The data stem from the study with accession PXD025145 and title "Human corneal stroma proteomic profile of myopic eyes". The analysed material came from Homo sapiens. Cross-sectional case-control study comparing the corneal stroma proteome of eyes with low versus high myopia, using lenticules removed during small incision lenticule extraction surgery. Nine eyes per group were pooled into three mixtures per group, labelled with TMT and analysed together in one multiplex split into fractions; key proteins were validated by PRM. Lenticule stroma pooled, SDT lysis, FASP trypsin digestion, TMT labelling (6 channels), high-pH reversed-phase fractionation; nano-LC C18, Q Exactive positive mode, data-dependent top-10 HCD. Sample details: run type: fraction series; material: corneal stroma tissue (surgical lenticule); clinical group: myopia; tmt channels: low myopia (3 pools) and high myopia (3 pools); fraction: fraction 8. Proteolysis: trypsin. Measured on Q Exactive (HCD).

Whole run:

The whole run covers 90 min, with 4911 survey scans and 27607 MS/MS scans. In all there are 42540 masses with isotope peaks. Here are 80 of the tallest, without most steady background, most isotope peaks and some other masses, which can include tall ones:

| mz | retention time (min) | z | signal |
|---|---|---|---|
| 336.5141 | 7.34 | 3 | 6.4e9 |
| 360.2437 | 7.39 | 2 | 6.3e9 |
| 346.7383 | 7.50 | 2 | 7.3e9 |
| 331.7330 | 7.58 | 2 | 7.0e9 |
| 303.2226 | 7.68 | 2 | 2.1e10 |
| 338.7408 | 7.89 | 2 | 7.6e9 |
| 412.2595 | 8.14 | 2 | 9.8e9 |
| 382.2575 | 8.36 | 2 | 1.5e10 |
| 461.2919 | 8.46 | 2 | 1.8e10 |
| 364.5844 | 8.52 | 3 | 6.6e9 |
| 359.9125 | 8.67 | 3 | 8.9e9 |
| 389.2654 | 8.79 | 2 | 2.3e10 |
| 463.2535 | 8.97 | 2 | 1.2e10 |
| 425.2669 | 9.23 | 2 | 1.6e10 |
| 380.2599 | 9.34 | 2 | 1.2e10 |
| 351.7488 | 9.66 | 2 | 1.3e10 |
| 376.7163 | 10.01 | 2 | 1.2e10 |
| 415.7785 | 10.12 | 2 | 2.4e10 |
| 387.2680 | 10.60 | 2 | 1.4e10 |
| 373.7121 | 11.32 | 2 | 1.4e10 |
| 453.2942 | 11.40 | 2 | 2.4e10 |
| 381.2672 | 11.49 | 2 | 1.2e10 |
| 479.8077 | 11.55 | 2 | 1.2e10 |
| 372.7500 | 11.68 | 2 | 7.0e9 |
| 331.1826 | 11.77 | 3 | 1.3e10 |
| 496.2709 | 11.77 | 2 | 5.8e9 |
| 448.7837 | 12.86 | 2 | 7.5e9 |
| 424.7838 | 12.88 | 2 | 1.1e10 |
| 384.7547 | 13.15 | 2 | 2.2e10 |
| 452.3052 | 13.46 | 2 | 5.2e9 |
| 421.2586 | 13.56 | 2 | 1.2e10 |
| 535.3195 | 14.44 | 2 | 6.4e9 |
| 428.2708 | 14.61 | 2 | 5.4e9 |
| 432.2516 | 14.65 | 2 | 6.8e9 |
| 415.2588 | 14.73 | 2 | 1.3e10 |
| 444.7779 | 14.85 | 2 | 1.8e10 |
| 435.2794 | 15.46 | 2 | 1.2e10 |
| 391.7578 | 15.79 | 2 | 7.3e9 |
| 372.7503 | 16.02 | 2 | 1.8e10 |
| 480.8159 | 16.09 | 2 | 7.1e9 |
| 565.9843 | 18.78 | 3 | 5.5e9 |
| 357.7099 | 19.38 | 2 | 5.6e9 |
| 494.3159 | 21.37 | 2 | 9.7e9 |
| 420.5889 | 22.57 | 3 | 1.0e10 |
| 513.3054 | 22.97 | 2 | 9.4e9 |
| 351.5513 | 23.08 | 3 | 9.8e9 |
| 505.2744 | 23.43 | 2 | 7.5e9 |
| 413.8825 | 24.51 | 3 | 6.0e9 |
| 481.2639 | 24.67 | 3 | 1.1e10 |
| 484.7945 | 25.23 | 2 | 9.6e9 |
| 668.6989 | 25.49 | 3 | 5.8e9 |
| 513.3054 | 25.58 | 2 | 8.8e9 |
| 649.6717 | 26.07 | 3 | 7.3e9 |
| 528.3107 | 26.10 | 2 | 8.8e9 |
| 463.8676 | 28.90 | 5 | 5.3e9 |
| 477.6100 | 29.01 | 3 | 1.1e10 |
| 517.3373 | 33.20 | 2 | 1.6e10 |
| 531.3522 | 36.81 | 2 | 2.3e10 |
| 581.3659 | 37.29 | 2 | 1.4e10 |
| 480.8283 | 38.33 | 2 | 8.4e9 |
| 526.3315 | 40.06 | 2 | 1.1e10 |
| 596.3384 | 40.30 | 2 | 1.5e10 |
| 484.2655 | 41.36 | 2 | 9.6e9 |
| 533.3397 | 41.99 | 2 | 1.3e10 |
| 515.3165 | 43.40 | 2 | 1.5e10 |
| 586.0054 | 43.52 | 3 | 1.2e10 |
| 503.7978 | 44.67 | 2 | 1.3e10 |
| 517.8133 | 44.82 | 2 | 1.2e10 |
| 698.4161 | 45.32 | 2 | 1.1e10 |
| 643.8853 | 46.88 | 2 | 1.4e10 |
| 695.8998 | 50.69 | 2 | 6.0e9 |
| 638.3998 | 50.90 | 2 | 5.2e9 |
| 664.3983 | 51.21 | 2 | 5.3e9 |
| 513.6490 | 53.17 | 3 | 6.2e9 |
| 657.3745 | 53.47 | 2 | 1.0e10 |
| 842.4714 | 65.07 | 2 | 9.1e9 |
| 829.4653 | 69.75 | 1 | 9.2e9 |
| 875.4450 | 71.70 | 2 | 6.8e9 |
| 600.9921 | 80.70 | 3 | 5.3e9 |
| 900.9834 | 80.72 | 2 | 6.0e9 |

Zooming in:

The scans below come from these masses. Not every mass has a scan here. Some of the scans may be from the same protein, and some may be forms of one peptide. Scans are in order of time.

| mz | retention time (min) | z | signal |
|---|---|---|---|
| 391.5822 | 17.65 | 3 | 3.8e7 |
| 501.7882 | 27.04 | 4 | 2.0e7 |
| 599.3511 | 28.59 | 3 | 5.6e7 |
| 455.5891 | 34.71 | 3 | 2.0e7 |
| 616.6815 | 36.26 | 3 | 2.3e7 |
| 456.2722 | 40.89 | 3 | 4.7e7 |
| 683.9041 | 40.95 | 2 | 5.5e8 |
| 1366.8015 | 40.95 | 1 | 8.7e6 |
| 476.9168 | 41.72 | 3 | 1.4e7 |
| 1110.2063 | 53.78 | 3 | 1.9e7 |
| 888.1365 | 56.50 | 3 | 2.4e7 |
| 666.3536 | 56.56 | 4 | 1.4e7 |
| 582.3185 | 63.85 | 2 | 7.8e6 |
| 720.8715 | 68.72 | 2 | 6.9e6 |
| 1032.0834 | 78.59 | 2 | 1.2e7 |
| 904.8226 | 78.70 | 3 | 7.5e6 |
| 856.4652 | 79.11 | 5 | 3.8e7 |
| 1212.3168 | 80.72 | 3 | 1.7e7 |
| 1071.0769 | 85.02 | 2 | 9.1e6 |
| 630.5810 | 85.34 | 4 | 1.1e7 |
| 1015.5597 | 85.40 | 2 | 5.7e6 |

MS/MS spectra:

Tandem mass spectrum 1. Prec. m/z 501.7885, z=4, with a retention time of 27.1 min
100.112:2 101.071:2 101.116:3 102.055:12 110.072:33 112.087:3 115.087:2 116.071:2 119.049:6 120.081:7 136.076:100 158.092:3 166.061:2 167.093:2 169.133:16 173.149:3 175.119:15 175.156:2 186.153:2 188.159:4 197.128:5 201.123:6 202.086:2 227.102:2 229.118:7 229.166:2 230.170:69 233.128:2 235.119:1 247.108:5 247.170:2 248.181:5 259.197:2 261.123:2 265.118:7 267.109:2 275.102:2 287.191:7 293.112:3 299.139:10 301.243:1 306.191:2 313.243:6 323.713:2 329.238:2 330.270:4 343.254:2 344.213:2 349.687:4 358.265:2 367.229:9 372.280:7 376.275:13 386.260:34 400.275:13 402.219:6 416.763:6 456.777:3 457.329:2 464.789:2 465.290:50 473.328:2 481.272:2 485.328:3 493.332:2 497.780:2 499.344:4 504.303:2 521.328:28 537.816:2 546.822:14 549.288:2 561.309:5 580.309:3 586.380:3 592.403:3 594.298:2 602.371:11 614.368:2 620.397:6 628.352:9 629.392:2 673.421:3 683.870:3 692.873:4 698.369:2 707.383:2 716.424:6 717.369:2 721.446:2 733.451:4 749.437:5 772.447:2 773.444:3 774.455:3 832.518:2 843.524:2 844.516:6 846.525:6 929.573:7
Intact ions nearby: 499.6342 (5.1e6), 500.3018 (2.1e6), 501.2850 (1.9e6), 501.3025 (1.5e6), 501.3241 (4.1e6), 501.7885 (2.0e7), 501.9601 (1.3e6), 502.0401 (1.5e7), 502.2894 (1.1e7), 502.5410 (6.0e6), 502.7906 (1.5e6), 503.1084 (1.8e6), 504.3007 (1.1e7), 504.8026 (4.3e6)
Putative peptide: YK(+229.16)VEYYPVSGGK(+229.16)R - firm, 99%
Source protein: Collagen alpha-1(XII) chain (COL12A1, Q99715)
Identified fragments:
175.119,y1
323.713,y4++
733.451,y5
367.229,y5++
832.518,y6
416.763,y6++
929.573,y7
465.290,y7++
546.822,y8++
628.352,y9++
692.873,y10++
521.328,b2
620.397,b3
749.437,b4
158.092,y1-NH3
629.392,y4-NH3
716.424,y5-NH3
456.777,y7-NH3++
537.816,y8-H2O++
683.870,y10-H2O++
504.303,b2-NH3
493.332,a2
592.403,a3
721.446,a4
169.133,int PV-CO
197.128,int PV
201.123,int VE-CO
229.118,int VE
233.128,int YP-CO
261.123,int YP
265.118,int EY-CO
275.102,int EY-H2O
293.112,int EY
586.380,int K(+229.16)VE
102.055,immonium E
112.087,immonium R-NH3
136.076,immonium Y
230.170,intact tag

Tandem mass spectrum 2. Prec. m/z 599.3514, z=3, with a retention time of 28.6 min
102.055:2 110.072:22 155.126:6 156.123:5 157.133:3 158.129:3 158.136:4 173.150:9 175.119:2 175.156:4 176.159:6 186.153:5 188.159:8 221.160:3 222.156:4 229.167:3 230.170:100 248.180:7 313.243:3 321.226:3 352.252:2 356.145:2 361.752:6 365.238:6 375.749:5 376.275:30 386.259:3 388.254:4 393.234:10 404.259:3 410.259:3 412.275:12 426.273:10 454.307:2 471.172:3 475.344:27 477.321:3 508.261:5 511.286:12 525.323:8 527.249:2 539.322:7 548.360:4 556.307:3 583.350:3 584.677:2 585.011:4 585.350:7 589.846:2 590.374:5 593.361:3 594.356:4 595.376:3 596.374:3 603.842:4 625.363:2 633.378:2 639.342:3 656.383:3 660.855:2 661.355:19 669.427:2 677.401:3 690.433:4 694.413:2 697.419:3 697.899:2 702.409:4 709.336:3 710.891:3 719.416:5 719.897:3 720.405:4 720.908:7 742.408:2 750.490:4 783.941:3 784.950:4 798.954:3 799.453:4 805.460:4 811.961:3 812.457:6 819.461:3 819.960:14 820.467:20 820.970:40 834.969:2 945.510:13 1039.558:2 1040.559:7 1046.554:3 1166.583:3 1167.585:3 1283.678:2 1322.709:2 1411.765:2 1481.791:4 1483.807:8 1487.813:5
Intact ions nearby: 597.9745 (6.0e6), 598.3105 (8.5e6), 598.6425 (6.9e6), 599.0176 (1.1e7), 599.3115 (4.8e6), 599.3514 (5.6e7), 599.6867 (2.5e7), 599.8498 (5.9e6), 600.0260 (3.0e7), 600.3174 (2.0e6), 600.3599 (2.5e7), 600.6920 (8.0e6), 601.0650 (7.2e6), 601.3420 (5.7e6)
Putative peptide: (+229.16)-YK(+229.16)TPEEDVK(+229.16) - firm, 99%
Source protein: Collagen alpha-1(XII) chain (COL12A1, Q99715)
Identified fragments:
376.275,y1
475.344,y2
590.374,y3
719.416,y4
945.510,y6
1046.554,y7
702.409,y8++
393.234,b1
750.490,b2
375.749,b2++
426.273,b3++
539.322,b5++
603.842,b6++
661.355,b7++
710.891,b8++
365.238,a1
356.145,int PEE
471.172,int PEED
102.055,immonium E
230.170,intact tag

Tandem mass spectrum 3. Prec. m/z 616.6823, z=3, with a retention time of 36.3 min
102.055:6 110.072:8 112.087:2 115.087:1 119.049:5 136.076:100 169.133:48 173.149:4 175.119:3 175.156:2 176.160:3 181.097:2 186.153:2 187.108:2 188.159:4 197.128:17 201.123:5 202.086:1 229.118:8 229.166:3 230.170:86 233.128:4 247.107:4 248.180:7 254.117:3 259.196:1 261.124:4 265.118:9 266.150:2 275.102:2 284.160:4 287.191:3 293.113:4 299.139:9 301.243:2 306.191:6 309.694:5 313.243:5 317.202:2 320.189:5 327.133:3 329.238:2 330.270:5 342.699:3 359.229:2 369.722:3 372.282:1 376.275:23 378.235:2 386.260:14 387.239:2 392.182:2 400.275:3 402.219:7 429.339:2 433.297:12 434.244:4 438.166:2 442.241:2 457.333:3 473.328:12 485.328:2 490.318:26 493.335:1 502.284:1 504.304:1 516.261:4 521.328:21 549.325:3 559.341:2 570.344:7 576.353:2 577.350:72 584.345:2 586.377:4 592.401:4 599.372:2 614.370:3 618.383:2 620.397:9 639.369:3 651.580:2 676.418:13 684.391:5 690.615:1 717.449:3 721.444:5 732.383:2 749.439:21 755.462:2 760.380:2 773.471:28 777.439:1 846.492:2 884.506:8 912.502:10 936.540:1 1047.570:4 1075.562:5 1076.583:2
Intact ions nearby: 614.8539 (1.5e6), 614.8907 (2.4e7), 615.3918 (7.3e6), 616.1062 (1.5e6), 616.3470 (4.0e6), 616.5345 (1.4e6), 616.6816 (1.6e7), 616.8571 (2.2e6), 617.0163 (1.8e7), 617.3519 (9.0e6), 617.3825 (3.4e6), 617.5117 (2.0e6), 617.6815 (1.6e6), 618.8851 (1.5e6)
Against scan 1, this peptide measures about 156.10 Da lighter. Shared peaks include that scan's b2, b3 and b4. Moved by the same mass, divided by the ion's charge: scan 1's y5 to 577.350 (y4 here), y6 to 676.418 (y5 here), y7 to 773.471 (y6 here), y7++ to 387.239 (y6++ here).
Putative peptide: YK(+229.16)VEYYPVSGGK(+229.16) - firm, 99%
Source protein: Collagen alpha-1(XII) chain (COL12A1, Q99715)
Identified fragments:
376.275,y1
433.297,y2
490.318,y3
577.350,y4
676.418,y5
773.471,y6
387.239,y6++
936.540,y7
521.328,b2
620.397,b3
749.439,b4
912.502,b5
1075.562,b6
559.341,y4-H2O
755.462,y6-H2O
378.235,y6-H2O++
504.304,b2-NH3
493.335,a2
592.401,a3
721.444,a4
884.506,a5
1047.570,a6
169.133,int PV-CO
187.108,int VS
197.128,int PV
201.123,int VE-CO
229.118,int VE
233.128,int YP-CO
261.124,int YP
265.118,int EY-CO
266.150,int PVS-H2O
275.102,int EY-H2O
284.160,int PVS
293.113,int EY
299.139,int YY-CO
327.133,int YY
392.182,int VEY
429.339,int K(+229.16)V-CO
457.333,int K(+229.16)V
586.377,int K(+229.16)VE
102.055,immonium E
136.076,immonium Y
230.170,intact tag

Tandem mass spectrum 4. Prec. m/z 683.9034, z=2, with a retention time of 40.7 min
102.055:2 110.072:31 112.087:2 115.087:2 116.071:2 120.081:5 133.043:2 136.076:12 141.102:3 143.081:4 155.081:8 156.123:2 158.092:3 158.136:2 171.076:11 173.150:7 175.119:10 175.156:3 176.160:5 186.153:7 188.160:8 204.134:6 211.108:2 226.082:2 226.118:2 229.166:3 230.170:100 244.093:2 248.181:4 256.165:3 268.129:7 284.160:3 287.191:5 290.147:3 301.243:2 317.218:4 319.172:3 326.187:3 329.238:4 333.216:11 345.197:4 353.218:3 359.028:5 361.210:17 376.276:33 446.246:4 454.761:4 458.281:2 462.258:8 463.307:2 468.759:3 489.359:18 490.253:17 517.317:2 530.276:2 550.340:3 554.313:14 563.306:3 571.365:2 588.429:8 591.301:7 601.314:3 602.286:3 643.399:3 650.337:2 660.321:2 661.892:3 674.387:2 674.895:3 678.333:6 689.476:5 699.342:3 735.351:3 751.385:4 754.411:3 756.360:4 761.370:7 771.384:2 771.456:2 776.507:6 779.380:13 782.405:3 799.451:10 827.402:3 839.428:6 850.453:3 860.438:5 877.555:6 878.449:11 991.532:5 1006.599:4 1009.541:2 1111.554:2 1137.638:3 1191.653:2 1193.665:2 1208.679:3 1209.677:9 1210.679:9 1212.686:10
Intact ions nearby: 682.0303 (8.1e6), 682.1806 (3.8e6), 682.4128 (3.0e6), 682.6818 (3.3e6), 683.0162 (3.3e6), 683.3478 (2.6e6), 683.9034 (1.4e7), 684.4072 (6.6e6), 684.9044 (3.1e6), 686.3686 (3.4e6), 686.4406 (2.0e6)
Putative peptide: (+229.16)-METSTVLK(+229.16) - firm, 99%
Source protein: Collagen alpha-1(XII) chain (COL12A1, Q99715)
Identified fragments:
376.276,y1
489.359,y2
588.429,y3
689.476,y4
776.507,y5
877.555,y6
1006.599,y7
361.210,b1
490.253,b2
591.301,b3
678.333,b4
779.380,b5
878.449,b6
991.532,b7
660.321,b4-H2O
761.370,b5-H2O
860.438,b6-H2O
333.216,a1
462.258,a2
563.306,a3
650.337,a4
751.385,a5
850.453,a6
674.895,precursor-H2O++
102.055,immonium E
230.170,intact tag

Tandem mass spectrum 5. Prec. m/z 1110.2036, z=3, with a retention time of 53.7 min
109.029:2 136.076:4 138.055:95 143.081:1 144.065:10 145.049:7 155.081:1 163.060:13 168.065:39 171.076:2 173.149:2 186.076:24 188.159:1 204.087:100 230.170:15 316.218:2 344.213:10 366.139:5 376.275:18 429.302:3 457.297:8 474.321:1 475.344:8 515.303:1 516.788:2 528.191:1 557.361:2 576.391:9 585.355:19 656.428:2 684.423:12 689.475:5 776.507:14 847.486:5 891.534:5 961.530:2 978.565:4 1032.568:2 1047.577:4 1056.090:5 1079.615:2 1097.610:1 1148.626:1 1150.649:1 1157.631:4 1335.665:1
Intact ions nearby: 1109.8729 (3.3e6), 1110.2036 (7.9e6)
Putative peptide: no peptide assigned

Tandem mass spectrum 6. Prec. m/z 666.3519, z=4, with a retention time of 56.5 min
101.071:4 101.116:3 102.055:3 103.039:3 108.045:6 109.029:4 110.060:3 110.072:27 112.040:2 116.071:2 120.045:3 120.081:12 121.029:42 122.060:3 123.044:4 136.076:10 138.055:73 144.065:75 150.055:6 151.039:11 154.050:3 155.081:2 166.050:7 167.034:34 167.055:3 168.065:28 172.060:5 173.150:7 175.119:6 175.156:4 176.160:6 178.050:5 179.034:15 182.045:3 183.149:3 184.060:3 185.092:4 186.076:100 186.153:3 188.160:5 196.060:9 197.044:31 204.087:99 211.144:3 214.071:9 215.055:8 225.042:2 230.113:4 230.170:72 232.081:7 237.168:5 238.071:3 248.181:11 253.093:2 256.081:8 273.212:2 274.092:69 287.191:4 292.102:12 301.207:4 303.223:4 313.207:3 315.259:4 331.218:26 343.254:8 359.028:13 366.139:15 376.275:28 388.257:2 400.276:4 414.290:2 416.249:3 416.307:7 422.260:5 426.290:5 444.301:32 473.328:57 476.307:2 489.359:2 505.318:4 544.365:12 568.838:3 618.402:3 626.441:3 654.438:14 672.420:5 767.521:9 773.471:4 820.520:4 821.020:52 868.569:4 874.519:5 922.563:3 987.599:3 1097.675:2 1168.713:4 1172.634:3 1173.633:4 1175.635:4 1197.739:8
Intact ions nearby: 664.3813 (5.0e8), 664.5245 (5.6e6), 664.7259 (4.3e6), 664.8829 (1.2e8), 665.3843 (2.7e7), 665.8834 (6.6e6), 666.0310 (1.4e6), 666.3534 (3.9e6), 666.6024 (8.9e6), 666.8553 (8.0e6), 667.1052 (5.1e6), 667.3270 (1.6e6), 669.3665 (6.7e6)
Putative peptide: (+229.16)-TLPILTTQAPK(+229.16) plus O-linked sugar of composition HexNAc2Hex2NeuAc1 (+1021.360 Da), site not determined - good, 90%
Source protein: Collagen alpha-1(XII) chain (COL12A1, Q99715)
Identified fragments:
376.275,y1
473.328,y2
237.168,y2++
544.365,y3
672.420,y4
773.471,y5
874.519,y6
987.599,y7
1197.739,y9
331.218,b1
444.301,b2
654.438,b4
767.521,b5
868.569,b6
1097.675,b8
1168.713,b9
426.290,b2-H2O
303.223,a1
416.307,a2
626.441,a4
138.055,HexNAc fragment
144.065,HexNAc fragment
168.065,HexNAc-2H2O
186.076,HexNAc-H2O
204.087,HexNAc
274.092,NeuAc-H2O
292.102,NeuAc
366.139,HexHexNAc
821.020,Y0++
922.563,Y1++
183.149,int LP-CO
211.144,int LP
230.113,int TQ
101.071,immonium Q
230.170,intact tag

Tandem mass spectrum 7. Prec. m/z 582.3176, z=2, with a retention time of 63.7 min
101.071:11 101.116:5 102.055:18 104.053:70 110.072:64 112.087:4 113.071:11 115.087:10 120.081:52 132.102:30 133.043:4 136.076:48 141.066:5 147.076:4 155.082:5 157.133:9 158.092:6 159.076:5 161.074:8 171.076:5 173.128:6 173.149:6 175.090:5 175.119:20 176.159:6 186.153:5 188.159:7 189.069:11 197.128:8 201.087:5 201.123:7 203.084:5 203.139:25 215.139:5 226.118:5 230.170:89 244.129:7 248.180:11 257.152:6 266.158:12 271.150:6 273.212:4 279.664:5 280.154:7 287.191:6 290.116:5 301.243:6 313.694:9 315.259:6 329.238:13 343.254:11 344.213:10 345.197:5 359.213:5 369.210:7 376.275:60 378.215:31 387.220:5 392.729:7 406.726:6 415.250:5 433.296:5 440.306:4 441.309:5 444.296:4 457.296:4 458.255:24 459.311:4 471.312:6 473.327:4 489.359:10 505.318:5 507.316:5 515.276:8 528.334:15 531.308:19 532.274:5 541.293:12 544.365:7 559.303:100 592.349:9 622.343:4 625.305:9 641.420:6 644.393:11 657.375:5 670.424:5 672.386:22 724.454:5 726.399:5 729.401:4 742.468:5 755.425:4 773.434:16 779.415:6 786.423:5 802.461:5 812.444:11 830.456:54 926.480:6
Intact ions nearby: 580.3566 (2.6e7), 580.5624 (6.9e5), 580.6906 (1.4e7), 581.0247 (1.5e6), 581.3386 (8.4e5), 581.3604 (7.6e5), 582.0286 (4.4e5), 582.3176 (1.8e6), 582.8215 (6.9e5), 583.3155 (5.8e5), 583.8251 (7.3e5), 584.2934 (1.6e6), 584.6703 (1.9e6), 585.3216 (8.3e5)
Putative peptide: (+229.16)-GGNTLTGMAL - firm, 99%
Source protein: Collagen alpha-1(XII) chain (COL12A1, Q99715)
Identified fragments:
132.102,y1
203.139,y2
287.191,b1
344.213,b2
458.255,b3
559.303,b4
672.386,b5
773.434,b6
830.456,b7
541.293,b4-H2O
755.425,b6-H2O
812.444,b7-H2O
531.308,a4
644.393,a5
802.461,a7
290.116,int TGM
104.053,immonium M
230.170,intact tag

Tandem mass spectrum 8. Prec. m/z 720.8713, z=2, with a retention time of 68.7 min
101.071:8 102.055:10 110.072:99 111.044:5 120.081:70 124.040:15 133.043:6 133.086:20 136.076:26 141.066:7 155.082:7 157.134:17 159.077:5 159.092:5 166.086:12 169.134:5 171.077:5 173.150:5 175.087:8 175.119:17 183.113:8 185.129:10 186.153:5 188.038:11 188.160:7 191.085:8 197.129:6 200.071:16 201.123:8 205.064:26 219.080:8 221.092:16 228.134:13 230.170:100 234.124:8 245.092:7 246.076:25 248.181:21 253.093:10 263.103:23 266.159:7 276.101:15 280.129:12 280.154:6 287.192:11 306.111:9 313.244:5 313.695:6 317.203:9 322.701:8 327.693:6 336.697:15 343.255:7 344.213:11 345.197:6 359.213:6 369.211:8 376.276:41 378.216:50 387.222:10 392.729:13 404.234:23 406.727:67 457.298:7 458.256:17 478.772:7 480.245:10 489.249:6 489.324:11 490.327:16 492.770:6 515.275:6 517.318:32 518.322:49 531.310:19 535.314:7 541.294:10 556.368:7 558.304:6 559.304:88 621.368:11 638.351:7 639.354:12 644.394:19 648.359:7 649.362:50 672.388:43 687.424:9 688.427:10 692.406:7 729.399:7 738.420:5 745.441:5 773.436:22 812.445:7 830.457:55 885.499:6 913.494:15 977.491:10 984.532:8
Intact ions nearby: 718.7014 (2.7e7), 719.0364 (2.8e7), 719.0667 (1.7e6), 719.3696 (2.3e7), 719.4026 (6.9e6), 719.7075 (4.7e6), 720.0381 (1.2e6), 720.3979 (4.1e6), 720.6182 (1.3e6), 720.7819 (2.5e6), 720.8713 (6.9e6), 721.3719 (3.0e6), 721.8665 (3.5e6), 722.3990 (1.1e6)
Compared with scan 7, this peptide measures about 277.11 Da heavier. Recurring here: that scan's b1, b2, b3, b4, b5, b6 and b7.
Putative peptide: (+229.16)-GGNTLTGM(+15.99)ALNF - firm, 99%
Source protein: Collagen alpha-1(XII) chain (COL12A1, Q99715)
Identified fragments:
166.086,y1
280.129,y2
287.192,b1
344.213,b2
458.256,b3
559.304,b4
672.388,b5
773.436,b6
830.457,b7
977.491,b8
263.103,y2-NH3
541.294,b4-H2O
812.445,b7-H2O
913.494,b8-CH4SO
984.532,b9-CH4SO
531.310,a4
644.394,a5
745.441,a6
276.101,int GM(+15.99)A
306.111,int TGM(+15.99)
120.081,immonium F
230.170,intact tag

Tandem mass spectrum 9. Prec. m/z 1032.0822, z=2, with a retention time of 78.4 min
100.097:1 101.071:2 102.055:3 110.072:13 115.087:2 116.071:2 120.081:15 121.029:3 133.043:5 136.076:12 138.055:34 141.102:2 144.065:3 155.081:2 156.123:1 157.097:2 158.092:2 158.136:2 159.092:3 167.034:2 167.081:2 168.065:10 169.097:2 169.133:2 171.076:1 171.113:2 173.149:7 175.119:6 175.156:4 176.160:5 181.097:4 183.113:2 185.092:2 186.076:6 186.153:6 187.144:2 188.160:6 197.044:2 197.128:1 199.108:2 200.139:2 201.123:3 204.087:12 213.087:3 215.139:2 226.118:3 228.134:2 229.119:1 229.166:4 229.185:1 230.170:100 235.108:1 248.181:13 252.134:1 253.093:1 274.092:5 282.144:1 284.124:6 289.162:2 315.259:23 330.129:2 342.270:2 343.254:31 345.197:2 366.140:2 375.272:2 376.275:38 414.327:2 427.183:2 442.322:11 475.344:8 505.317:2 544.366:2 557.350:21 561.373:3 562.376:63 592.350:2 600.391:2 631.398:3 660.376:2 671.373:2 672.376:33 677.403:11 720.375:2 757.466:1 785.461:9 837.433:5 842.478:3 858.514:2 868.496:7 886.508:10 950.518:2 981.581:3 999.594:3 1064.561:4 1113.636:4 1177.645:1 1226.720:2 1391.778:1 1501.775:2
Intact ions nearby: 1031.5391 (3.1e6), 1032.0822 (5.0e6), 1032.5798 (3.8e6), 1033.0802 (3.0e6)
Putative peptide: (+229.16)-IVDDLTINLC(+57.02)N(+0.98)SVK(+229.16) - good, 90%
Source protein: Collagen alpha-1(XII) chain (COL12A1, Q99715)
Identified fragments:
376.275,y1
475.344,y2
562.376,y3
677.403,y4
837.433,y5
950.518,y6
1064.561,y7
1177.645,y8
1391.778,y10
343.254,b1
442.322,b2
557.350,b3
672.376,b4
785.461,b5
886.508,b6
999.594,b7
1113.636,b8
1226.720,b9
1501.775,b11
544.366,y3-H2O
660.376,y4-NH3
868.496,b6-H2O
981.581,b7-H2O
315.259,a1
414.327,a2
757.466,a5
858.514,a6
187.144,int LT-CO
197.128,int LT-H2O
200.139,int IN-CO
201.123,int DL-CO
215.139,int LT
228.134,int IN
229.119,int DL
330.129,int VDD
133.043,immonium C(cam)
230.170,intact tag

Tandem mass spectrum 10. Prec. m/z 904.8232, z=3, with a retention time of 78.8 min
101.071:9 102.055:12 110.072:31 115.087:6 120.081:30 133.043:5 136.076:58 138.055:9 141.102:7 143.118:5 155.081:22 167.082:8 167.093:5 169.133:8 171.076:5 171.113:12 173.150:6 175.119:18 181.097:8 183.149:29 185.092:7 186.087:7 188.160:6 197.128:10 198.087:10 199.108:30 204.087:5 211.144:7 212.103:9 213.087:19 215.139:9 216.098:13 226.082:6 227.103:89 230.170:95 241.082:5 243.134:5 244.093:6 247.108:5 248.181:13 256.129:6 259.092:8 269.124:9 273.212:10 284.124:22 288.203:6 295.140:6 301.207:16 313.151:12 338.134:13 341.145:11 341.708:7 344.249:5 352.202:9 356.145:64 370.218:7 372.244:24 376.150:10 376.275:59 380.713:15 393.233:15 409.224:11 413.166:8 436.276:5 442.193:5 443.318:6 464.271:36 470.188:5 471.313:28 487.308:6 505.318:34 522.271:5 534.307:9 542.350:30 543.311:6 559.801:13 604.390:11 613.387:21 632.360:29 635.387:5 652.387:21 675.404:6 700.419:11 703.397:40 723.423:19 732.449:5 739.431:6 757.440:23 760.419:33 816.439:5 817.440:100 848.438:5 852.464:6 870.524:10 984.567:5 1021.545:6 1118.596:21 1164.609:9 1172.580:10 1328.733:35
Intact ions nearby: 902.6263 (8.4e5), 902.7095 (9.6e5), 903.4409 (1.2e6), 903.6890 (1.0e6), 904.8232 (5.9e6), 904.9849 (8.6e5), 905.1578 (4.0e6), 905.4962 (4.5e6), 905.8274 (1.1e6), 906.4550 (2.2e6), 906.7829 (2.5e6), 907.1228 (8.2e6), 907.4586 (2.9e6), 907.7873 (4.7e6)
Putative peptide: (+229.16)-YAPAAGGPEELVPIPGNTNYAILR - firm, 99%
Source protein: Collagen alpha-1(XII) chain (COL12A1, Q99715)
Identified fragments:
175.119,y1
288.203,y2
635.387,y5
1021.545,y9
1118.596,y10
559.801,y10++
1328.733,y12
393.233,b1
464.271,b2
632.360,b4
703.397,b5
760.419,b6
817.440,b7
1172.580,b10
543.311,b3-H2O
436.276,a2
675.404,a5
186.087,int AGG
212.103,int GGP
269.124,int PGN
284.124,int GPE
338.134,int PEE-H2O
341.145,int GGPE
356.145,int PEE
413.166,int GPEE
102.055,immonium E
136.076,immonium Y
230.170,intact tag

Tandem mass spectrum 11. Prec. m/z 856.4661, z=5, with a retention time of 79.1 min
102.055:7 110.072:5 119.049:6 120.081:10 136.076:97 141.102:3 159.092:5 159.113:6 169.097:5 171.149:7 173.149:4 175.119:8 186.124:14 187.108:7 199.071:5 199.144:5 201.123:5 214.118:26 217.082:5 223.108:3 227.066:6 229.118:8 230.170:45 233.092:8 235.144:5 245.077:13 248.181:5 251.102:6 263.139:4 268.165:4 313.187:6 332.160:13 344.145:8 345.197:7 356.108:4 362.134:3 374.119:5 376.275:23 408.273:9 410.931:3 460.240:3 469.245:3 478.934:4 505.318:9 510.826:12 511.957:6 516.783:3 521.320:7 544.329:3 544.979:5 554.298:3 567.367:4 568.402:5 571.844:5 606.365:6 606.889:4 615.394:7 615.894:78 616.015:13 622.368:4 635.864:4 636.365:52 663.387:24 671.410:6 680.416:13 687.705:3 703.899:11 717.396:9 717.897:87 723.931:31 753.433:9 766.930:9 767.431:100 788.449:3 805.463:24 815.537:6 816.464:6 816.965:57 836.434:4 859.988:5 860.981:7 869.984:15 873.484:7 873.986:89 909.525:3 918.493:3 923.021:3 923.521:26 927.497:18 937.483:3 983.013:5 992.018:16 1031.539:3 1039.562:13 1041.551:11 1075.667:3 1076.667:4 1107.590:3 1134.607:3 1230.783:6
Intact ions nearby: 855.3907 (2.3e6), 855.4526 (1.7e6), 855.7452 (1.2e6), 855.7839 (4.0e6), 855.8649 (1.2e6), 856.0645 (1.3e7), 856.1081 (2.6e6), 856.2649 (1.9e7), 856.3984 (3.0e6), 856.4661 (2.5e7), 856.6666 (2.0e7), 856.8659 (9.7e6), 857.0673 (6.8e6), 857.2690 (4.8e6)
Putative peptide: (+229.16)-DLK(+229.16)PETEYVVNVYSVVEDEYSEPLK(+229.16)GTEK(+229.16) as its M+2 isotope - firm, 99%
Source protein: Collagen alpha-1(XII) chain (COL12A1, Q99715)
Identified fragments:
376.275,y1
505.318,y2
606.365,y3
663.387,y4
510.826,y5++
567.367,y6++
1230.783,y7
615.894,y7++
410.931,y7+++
680.416,y8++
723.931,y9++
805.463,y10++
869.984,y11++
927.497,y12++
992.018,y13++
1041.551,y14++
1134.607,y16++
345.197,b1
815.537,b3
408.273,b3++
521.320,b5++
571.844,b6++
636.365,b7++
717.897,b8++
767.431,b9++
816.965,b10++
873.986,b11++
923.521,b12++
606.889,y7-H2O++
671.410,y8-H2O++
860.981,y11-H2O++
918.493,y12-H2O++
983.013,y13-H2O++
1039.562,b14-H2O++
159.113,int SV-CO
169.097,int SV-H2O
171.149,int VV-CO
186.124,int VN-CO
187.108,int SV
199.071,int SE-H2O
199.144,int VV
201.123,int VE-CO
214.118,int VN
217.082,int SE
223.108,int YS-CO
227.066,int ED-H2O
229.118,int VE
233.092,int YS-H2O
235.144,int YV-CO
245.077,int ED
251.102,int YS
263.139,int YV
313.187,int VVN
344.145,int VED
356.108,int EDE-H2O
374.119,int EDE
568.402,int LK(+229.16)P
102.055,immonium E
136.076,immonium Y
230.170,intact tag

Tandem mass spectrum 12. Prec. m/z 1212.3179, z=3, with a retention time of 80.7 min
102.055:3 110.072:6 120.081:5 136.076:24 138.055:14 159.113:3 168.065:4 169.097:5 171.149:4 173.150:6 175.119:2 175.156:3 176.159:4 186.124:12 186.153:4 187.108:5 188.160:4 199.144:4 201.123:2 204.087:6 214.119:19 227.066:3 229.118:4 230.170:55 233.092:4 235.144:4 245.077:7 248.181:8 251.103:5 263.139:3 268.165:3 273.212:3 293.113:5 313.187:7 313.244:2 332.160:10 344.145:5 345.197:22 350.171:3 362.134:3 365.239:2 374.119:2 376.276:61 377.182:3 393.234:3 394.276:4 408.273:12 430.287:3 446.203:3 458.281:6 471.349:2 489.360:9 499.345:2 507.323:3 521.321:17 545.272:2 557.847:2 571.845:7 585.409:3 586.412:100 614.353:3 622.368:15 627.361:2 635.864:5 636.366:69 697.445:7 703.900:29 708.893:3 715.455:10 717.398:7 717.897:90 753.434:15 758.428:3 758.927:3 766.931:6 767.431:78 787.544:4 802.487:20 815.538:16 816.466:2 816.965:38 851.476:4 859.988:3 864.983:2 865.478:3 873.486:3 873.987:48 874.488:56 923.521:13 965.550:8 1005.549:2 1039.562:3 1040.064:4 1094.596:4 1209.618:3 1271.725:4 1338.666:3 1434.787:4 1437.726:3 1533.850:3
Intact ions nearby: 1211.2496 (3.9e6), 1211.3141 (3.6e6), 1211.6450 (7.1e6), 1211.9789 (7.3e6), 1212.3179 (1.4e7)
Putative peptide: (+229.16)-DLK(+229.16)PETEYVVNVYSVVEDEYSEPLK(+229.16) as its M+3 isotope - firm, 99%
Source protein: Collagen alpha-1(XII) chain (COL12A1, Q99715)
Identified fragments:
376.276,y1
489.360,y2
586.412,y3
715.455,y4
802.487,y5
965.550,y6
1094.596,y7
1209.618,y8
1338.666,y9
1437.726,y10
345.197,b1
458.281,b2
815.538,b3
408.273,b3++
521.321,b5++
571.845,b6++
1271.725,b7
636.366,b7++
1434.787,b8
717.897,b8++
1533.850,b9
767.431,b9++
816.965,b10++
873.987,b11++
923.521,b12++
471.349,y2-H2O
697.445,y4-H2O
393.234,y5-NH3++
627.361,b7-H2O++
708.893,b8-H2O++
758.428,b9-H2O++
864.983,b11-H2O++
865.478,b11-NH3++
1039.562,b14-H2O++
1040.064,b14-NH3++
430.287,a2
787.544,a3
159.113,int SV-CO
169.097,int SV-H2O
171.149,int VV-CO
186.124,int VN-CO
187.108,int SV
199.144,int VV
201.123,int VE-CO
214.119,int VN
227.066,int ED-H2O
229.118,int VE
233.092,int YS-H2O
235.144,int YV-CO
245.077,int ED
251.103,int YS
263.139,int YV
293.113,int EY
313.187,int VVN
332.160,int VYS-H2O
344.145,int VED
350.171,int VYS
374.119,int EDE
377.182,int NVY
102.055,immonium E
136.076,immonium Y
230.170,intact tag
758.927,b9-H2O++ M+1
874.488,b11++ M+1

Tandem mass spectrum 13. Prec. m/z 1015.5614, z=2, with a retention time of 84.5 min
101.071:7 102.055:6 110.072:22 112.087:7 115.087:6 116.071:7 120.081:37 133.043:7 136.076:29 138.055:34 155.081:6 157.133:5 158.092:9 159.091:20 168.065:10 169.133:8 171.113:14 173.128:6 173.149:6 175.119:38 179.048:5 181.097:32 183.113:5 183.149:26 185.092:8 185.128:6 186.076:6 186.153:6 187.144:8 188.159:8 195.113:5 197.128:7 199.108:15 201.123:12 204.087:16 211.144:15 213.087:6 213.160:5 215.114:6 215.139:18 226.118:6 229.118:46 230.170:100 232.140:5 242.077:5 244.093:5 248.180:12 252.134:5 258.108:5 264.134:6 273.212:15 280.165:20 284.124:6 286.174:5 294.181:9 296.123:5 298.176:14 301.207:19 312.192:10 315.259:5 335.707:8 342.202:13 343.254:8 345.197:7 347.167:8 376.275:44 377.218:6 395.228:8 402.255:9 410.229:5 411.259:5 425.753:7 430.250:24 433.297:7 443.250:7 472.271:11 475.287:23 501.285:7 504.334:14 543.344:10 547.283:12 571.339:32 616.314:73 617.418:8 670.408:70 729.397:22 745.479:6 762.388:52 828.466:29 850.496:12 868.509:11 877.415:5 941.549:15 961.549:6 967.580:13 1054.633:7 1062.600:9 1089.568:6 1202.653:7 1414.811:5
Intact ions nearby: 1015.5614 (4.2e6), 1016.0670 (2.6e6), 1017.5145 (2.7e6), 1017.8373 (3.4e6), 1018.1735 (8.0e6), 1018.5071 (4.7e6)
Putative peptide: (+229.16)-AEADIVLLVDGSWSIGR - firm, 99%
Source protein: Collagen alpha-1(XII) chain (COL12A1, Q99715)
Identified fragments:
175.119,y1
232.140,y2
762.388,y7
877.415,y8
1089.568,y10
1202.653,y11
1414.811,y13
301.207,b1
430.250,b2
501.285,b3
616.314,b4
729.397,b5
828.466,b6
941.549,b7
1054.633,b8
158.092,y1-NH3
215.114,y2-NH3
273.212,a1
402.255,a2
102.055,immonium E
112.087,immonium R-NH3
159.091,immonium W
230.170,intact tag

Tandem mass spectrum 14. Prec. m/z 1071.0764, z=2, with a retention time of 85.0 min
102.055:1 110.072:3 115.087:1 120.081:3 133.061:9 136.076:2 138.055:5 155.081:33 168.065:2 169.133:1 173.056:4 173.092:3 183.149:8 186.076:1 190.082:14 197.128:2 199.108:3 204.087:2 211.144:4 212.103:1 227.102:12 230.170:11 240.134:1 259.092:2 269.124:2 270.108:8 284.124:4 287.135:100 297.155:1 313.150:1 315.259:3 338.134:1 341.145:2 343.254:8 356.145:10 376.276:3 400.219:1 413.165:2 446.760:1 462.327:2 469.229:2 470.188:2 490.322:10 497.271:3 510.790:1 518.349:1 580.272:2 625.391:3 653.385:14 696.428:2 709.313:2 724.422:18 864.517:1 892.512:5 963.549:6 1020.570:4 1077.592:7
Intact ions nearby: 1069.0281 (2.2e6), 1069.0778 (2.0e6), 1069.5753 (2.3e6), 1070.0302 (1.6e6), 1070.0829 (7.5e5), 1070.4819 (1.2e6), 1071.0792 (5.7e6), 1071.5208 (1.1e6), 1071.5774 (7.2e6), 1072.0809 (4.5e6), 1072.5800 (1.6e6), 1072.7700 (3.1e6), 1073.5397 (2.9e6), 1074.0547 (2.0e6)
Putative peptide: (+229.16)-LFYAPAAGGPEELVPIPGN - firm, 99%
Source protein: Collagen alpha-1(XII) chain (COL12A1, Q99715)
Identified fragments:
133.061,y1
190.082,y2
287.135,y3
400.219,y4
497.271,y5
343.254,b1
490.322,b2
653.385,b3
724.422,b4
892.512,b6
963.549,b7
1020.570,b8
1077.592,b9
173.056,y2-NH3
269.124,y3-H2O
270.108,y3-NH3
315.259,a1
462.327,a2
625.391,a3
696.428,a4
864.517,a6
155.081,int GP
169.133,int VP-CO
183.149,int PI-CO
197.128,int VP
199.108,int PE-CO
211.144,int PI
212.103,int GGP
227.102,int PE
240.134,int APA
259.092,int EE
284.124,int GPE
297.155,int PAAG
338.134,int PEE-H2O
341.145,int GGPE
356.145,int PEE
413.165,int GPEE
469.229,int PEEL
102.055,immonium E
120.081,immonium F
136.076,immonium Y
230.170,intact tag

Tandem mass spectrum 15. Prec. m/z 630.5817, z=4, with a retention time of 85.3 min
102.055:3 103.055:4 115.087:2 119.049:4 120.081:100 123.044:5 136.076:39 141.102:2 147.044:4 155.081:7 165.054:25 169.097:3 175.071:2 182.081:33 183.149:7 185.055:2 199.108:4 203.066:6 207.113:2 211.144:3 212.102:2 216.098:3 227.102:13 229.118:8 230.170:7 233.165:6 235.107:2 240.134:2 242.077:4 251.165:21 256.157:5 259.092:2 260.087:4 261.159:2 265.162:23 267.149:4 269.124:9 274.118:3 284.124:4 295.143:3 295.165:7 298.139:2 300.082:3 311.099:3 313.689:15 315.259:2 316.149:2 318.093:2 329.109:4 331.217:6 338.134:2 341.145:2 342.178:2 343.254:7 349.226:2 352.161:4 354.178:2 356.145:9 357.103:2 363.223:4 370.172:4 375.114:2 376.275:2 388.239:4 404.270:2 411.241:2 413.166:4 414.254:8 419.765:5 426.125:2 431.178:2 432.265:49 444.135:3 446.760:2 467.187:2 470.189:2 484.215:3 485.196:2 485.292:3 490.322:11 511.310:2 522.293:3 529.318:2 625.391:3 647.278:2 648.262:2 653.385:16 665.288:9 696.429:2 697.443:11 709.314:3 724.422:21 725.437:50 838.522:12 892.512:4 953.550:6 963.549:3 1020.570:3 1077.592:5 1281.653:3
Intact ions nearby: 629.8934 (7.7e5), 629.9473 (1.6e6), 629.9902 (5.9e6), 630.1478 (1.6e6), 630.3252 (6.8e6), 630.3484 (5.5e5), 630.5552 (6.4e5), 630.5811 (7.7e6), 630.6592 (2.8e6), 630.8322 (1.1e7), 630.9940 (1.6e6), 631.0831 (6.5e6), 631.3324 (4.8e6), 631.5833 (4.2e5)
Against scan 14, the neutral mass is about 378.16 Da heavier. Recurring here: scan 14's b1, b2, b3, b4, b6, b7, b8 and b9. Moved by the same mass: scan 14's y3 to 665.288 (y6 here).
Putative peptide: (+229.16)-LFYAPAAGGPEELVPIPGNTNY - good, 90%
Source protein: Collagen alpha-1(XII) chain (COL12A1, Q99715)
Identified fragments:
182.081,y1
665.288,y6
343.254,b1
490.322,b2
653.385,b3
724.422,b4
892.512,b6
963.549,b7
1020.570,b8
1077.592,b9
647.278,y6-H2O
648.262,y6-NH3
315.259,a1
625.391,a3
696.429,a4
212.102,int GGP
240.134,int APA
269.124,int PGN
284.124,int GPE
338.134,int PEE-H2O
341.145,int GGPE
354.178,int PAAGG
356.145,int PEE
370.172,int PGNT
413.166,int GPEE
484.215,int PGNTN
102.055,immonium E
120.081,immonium F
136.076,immonium Y
230.170,intact tag

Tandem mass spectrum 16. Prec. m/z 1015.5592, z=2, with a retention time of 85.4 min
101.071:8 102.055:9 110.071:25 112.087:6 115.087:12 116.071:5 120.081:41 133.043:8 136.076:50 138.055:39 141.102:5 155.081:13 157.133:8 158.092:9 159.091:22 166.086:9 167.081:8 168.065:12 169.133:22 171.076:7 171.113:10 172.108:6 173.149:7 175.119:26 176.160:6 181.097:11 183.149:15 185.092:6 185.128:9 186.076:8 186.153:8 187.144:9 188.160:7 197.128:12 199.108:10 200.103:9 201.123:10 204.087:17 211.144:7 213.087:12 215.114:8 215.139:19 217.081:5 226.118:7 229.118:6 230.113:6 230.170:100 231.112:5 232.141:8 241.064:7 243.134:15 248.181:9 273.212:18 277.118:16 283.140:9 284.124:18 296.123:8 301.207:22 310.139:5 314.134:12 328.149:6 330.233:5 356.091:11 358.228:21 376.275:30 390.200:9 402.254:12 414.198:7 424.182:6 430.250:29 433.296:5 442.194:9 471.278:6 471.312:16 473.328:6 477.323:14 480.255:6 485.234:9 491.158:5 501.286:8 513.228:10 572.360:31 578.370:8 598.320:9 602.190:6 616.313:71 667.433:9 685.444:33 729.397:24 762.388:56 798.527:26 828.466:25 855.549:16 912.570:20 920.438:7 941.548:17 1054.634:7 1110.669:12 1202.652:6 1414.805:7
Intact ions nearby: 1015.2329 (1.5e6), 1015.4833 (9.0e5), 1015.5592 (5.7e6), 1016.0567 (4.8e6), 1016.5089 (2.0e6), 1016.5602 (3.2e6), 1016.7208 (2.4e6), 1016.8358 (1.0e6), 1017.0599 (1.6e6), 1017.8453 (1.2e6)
Same precursor as scan 13. The peaks in common include that scan's b6, b7, b8, y1, y2, y7, y11 and y13.
Putative peptide: (+229.16)-AEADIVLLVDGSWSIGR - firm, 99%
Source protein: Collagen alpha-1(XII) chain (COL12A1, Q99715)
Identified fragments:
175.119,y1
232.141,y2
762.388,y7
1202.652,y11
1414.805,y13
301.207,b1
430.250,b2
501.286,b3
616.313,b4
729.397,b5
828.466,b6
941.548,b7
1054.634,b8
158.092,y1-NH3
215.114,y2-NH3
273.212,a1
402.254,a2
102.055,immonium E
112.087,immonium R-NH3
159.091,immonium W
230.170,intact tag

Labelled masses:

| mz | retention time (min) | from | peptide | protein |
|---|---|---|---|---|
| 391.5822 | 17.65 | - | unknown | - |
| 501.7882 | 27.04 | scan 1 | YK(+229.16)VEYYPVSGGK(+229.16)R | COL12A1 |
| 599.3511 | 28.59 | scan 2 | (+229.16)-YK(+229.16)TPEEDVK(+229.16) | COL12A1 |
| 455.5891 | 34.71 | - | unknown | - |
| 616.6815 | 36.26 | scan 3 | YK(+229.16)VEYYPVSGGK(+229.16) | COL12A1 |
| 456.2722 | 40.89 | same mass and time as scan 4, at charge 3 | (+229.16)-METSTVLK(+229.16) | COL12A1 |
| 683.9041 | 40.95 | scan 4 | (+229.16)-METSTVLK(+229.16) | COL12A1 |
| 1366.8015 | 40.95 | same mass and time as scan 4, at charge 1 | (+229.16)-METSTVLK(+229.16) | COL12A1 |
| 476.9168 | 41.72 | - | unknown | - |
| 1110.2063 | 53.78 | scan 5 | unknown | - |
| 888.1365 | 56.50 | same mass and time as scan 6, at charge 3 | (+229.16)-TLPILTTQAPK(+229.16) and O-linked sugar of composition HexNAc2Hex2NeuAc1 (+1021.360 Da), position not fixed by the fragments | COL12A1 |
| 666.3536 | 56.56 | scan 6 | (+229.16)-TLPILTTQAPK(+229.16) + O-linked sugar of composition HexNAc2Hex2NeuAc1 (+1021.360 Da) (site open) | COL12A1 |
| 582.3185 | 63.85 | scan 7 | (+229.16)-GGNTLTGMAL | COL12A1 |
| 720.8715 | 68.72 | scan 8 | (+229.16)-GGNTLTGM(+15.99)ALNF | COL12A1 |
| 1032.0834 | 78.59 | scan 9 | (+229.16)-IVDDLTINLC(+57.02)N(+0.98)SVK(+229.16) | COL12A1 |
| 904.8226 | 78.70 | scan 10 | (+229.16)-YAPAAGGPEELVPIPGNTNYAILR | COL12A1 |
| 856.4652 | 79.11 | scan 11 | (+229.16)-DLK(+229.16)PETEYVVNVYSVVEDEYSEPLK(+229.16)GTEK(+229.16) as its M+2 isotope | COL12A1 |
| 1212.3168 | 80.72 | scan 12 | (+229.16)-DLK(+229.16)PETEYVVNVYSVVEDEYSEPLK(+229.16) as its M+3 isotope | COL12A1 |
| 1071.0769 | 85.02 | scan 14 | (+229.16)-LFYAPAAGGPEELVPIPGN | COL12A1 |
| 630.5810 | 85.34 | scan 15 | (+229.16)-LFYAPAAGGPEELVPIPGNTNY | COL12A1 |
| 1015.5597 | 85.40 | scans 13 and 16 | (+229.16)-AEADIVLLVDGSWSIGR | COL12A1 |

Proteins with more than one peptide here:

- Scans 1, 2, 3, 4, 6, 7, 8, 9, 10, 11, 12, 13, 14, 15 and 16: 14 peptides of Collagen alpha-1(XII) chain (COL12A1, Q99715). These scans cover residues 1196-1212, 1273-1284, 1367-1380, 1415-1427, 1435-1471, 1600-1608, 1743-1753 and 1876-1901 of its 3063 residues.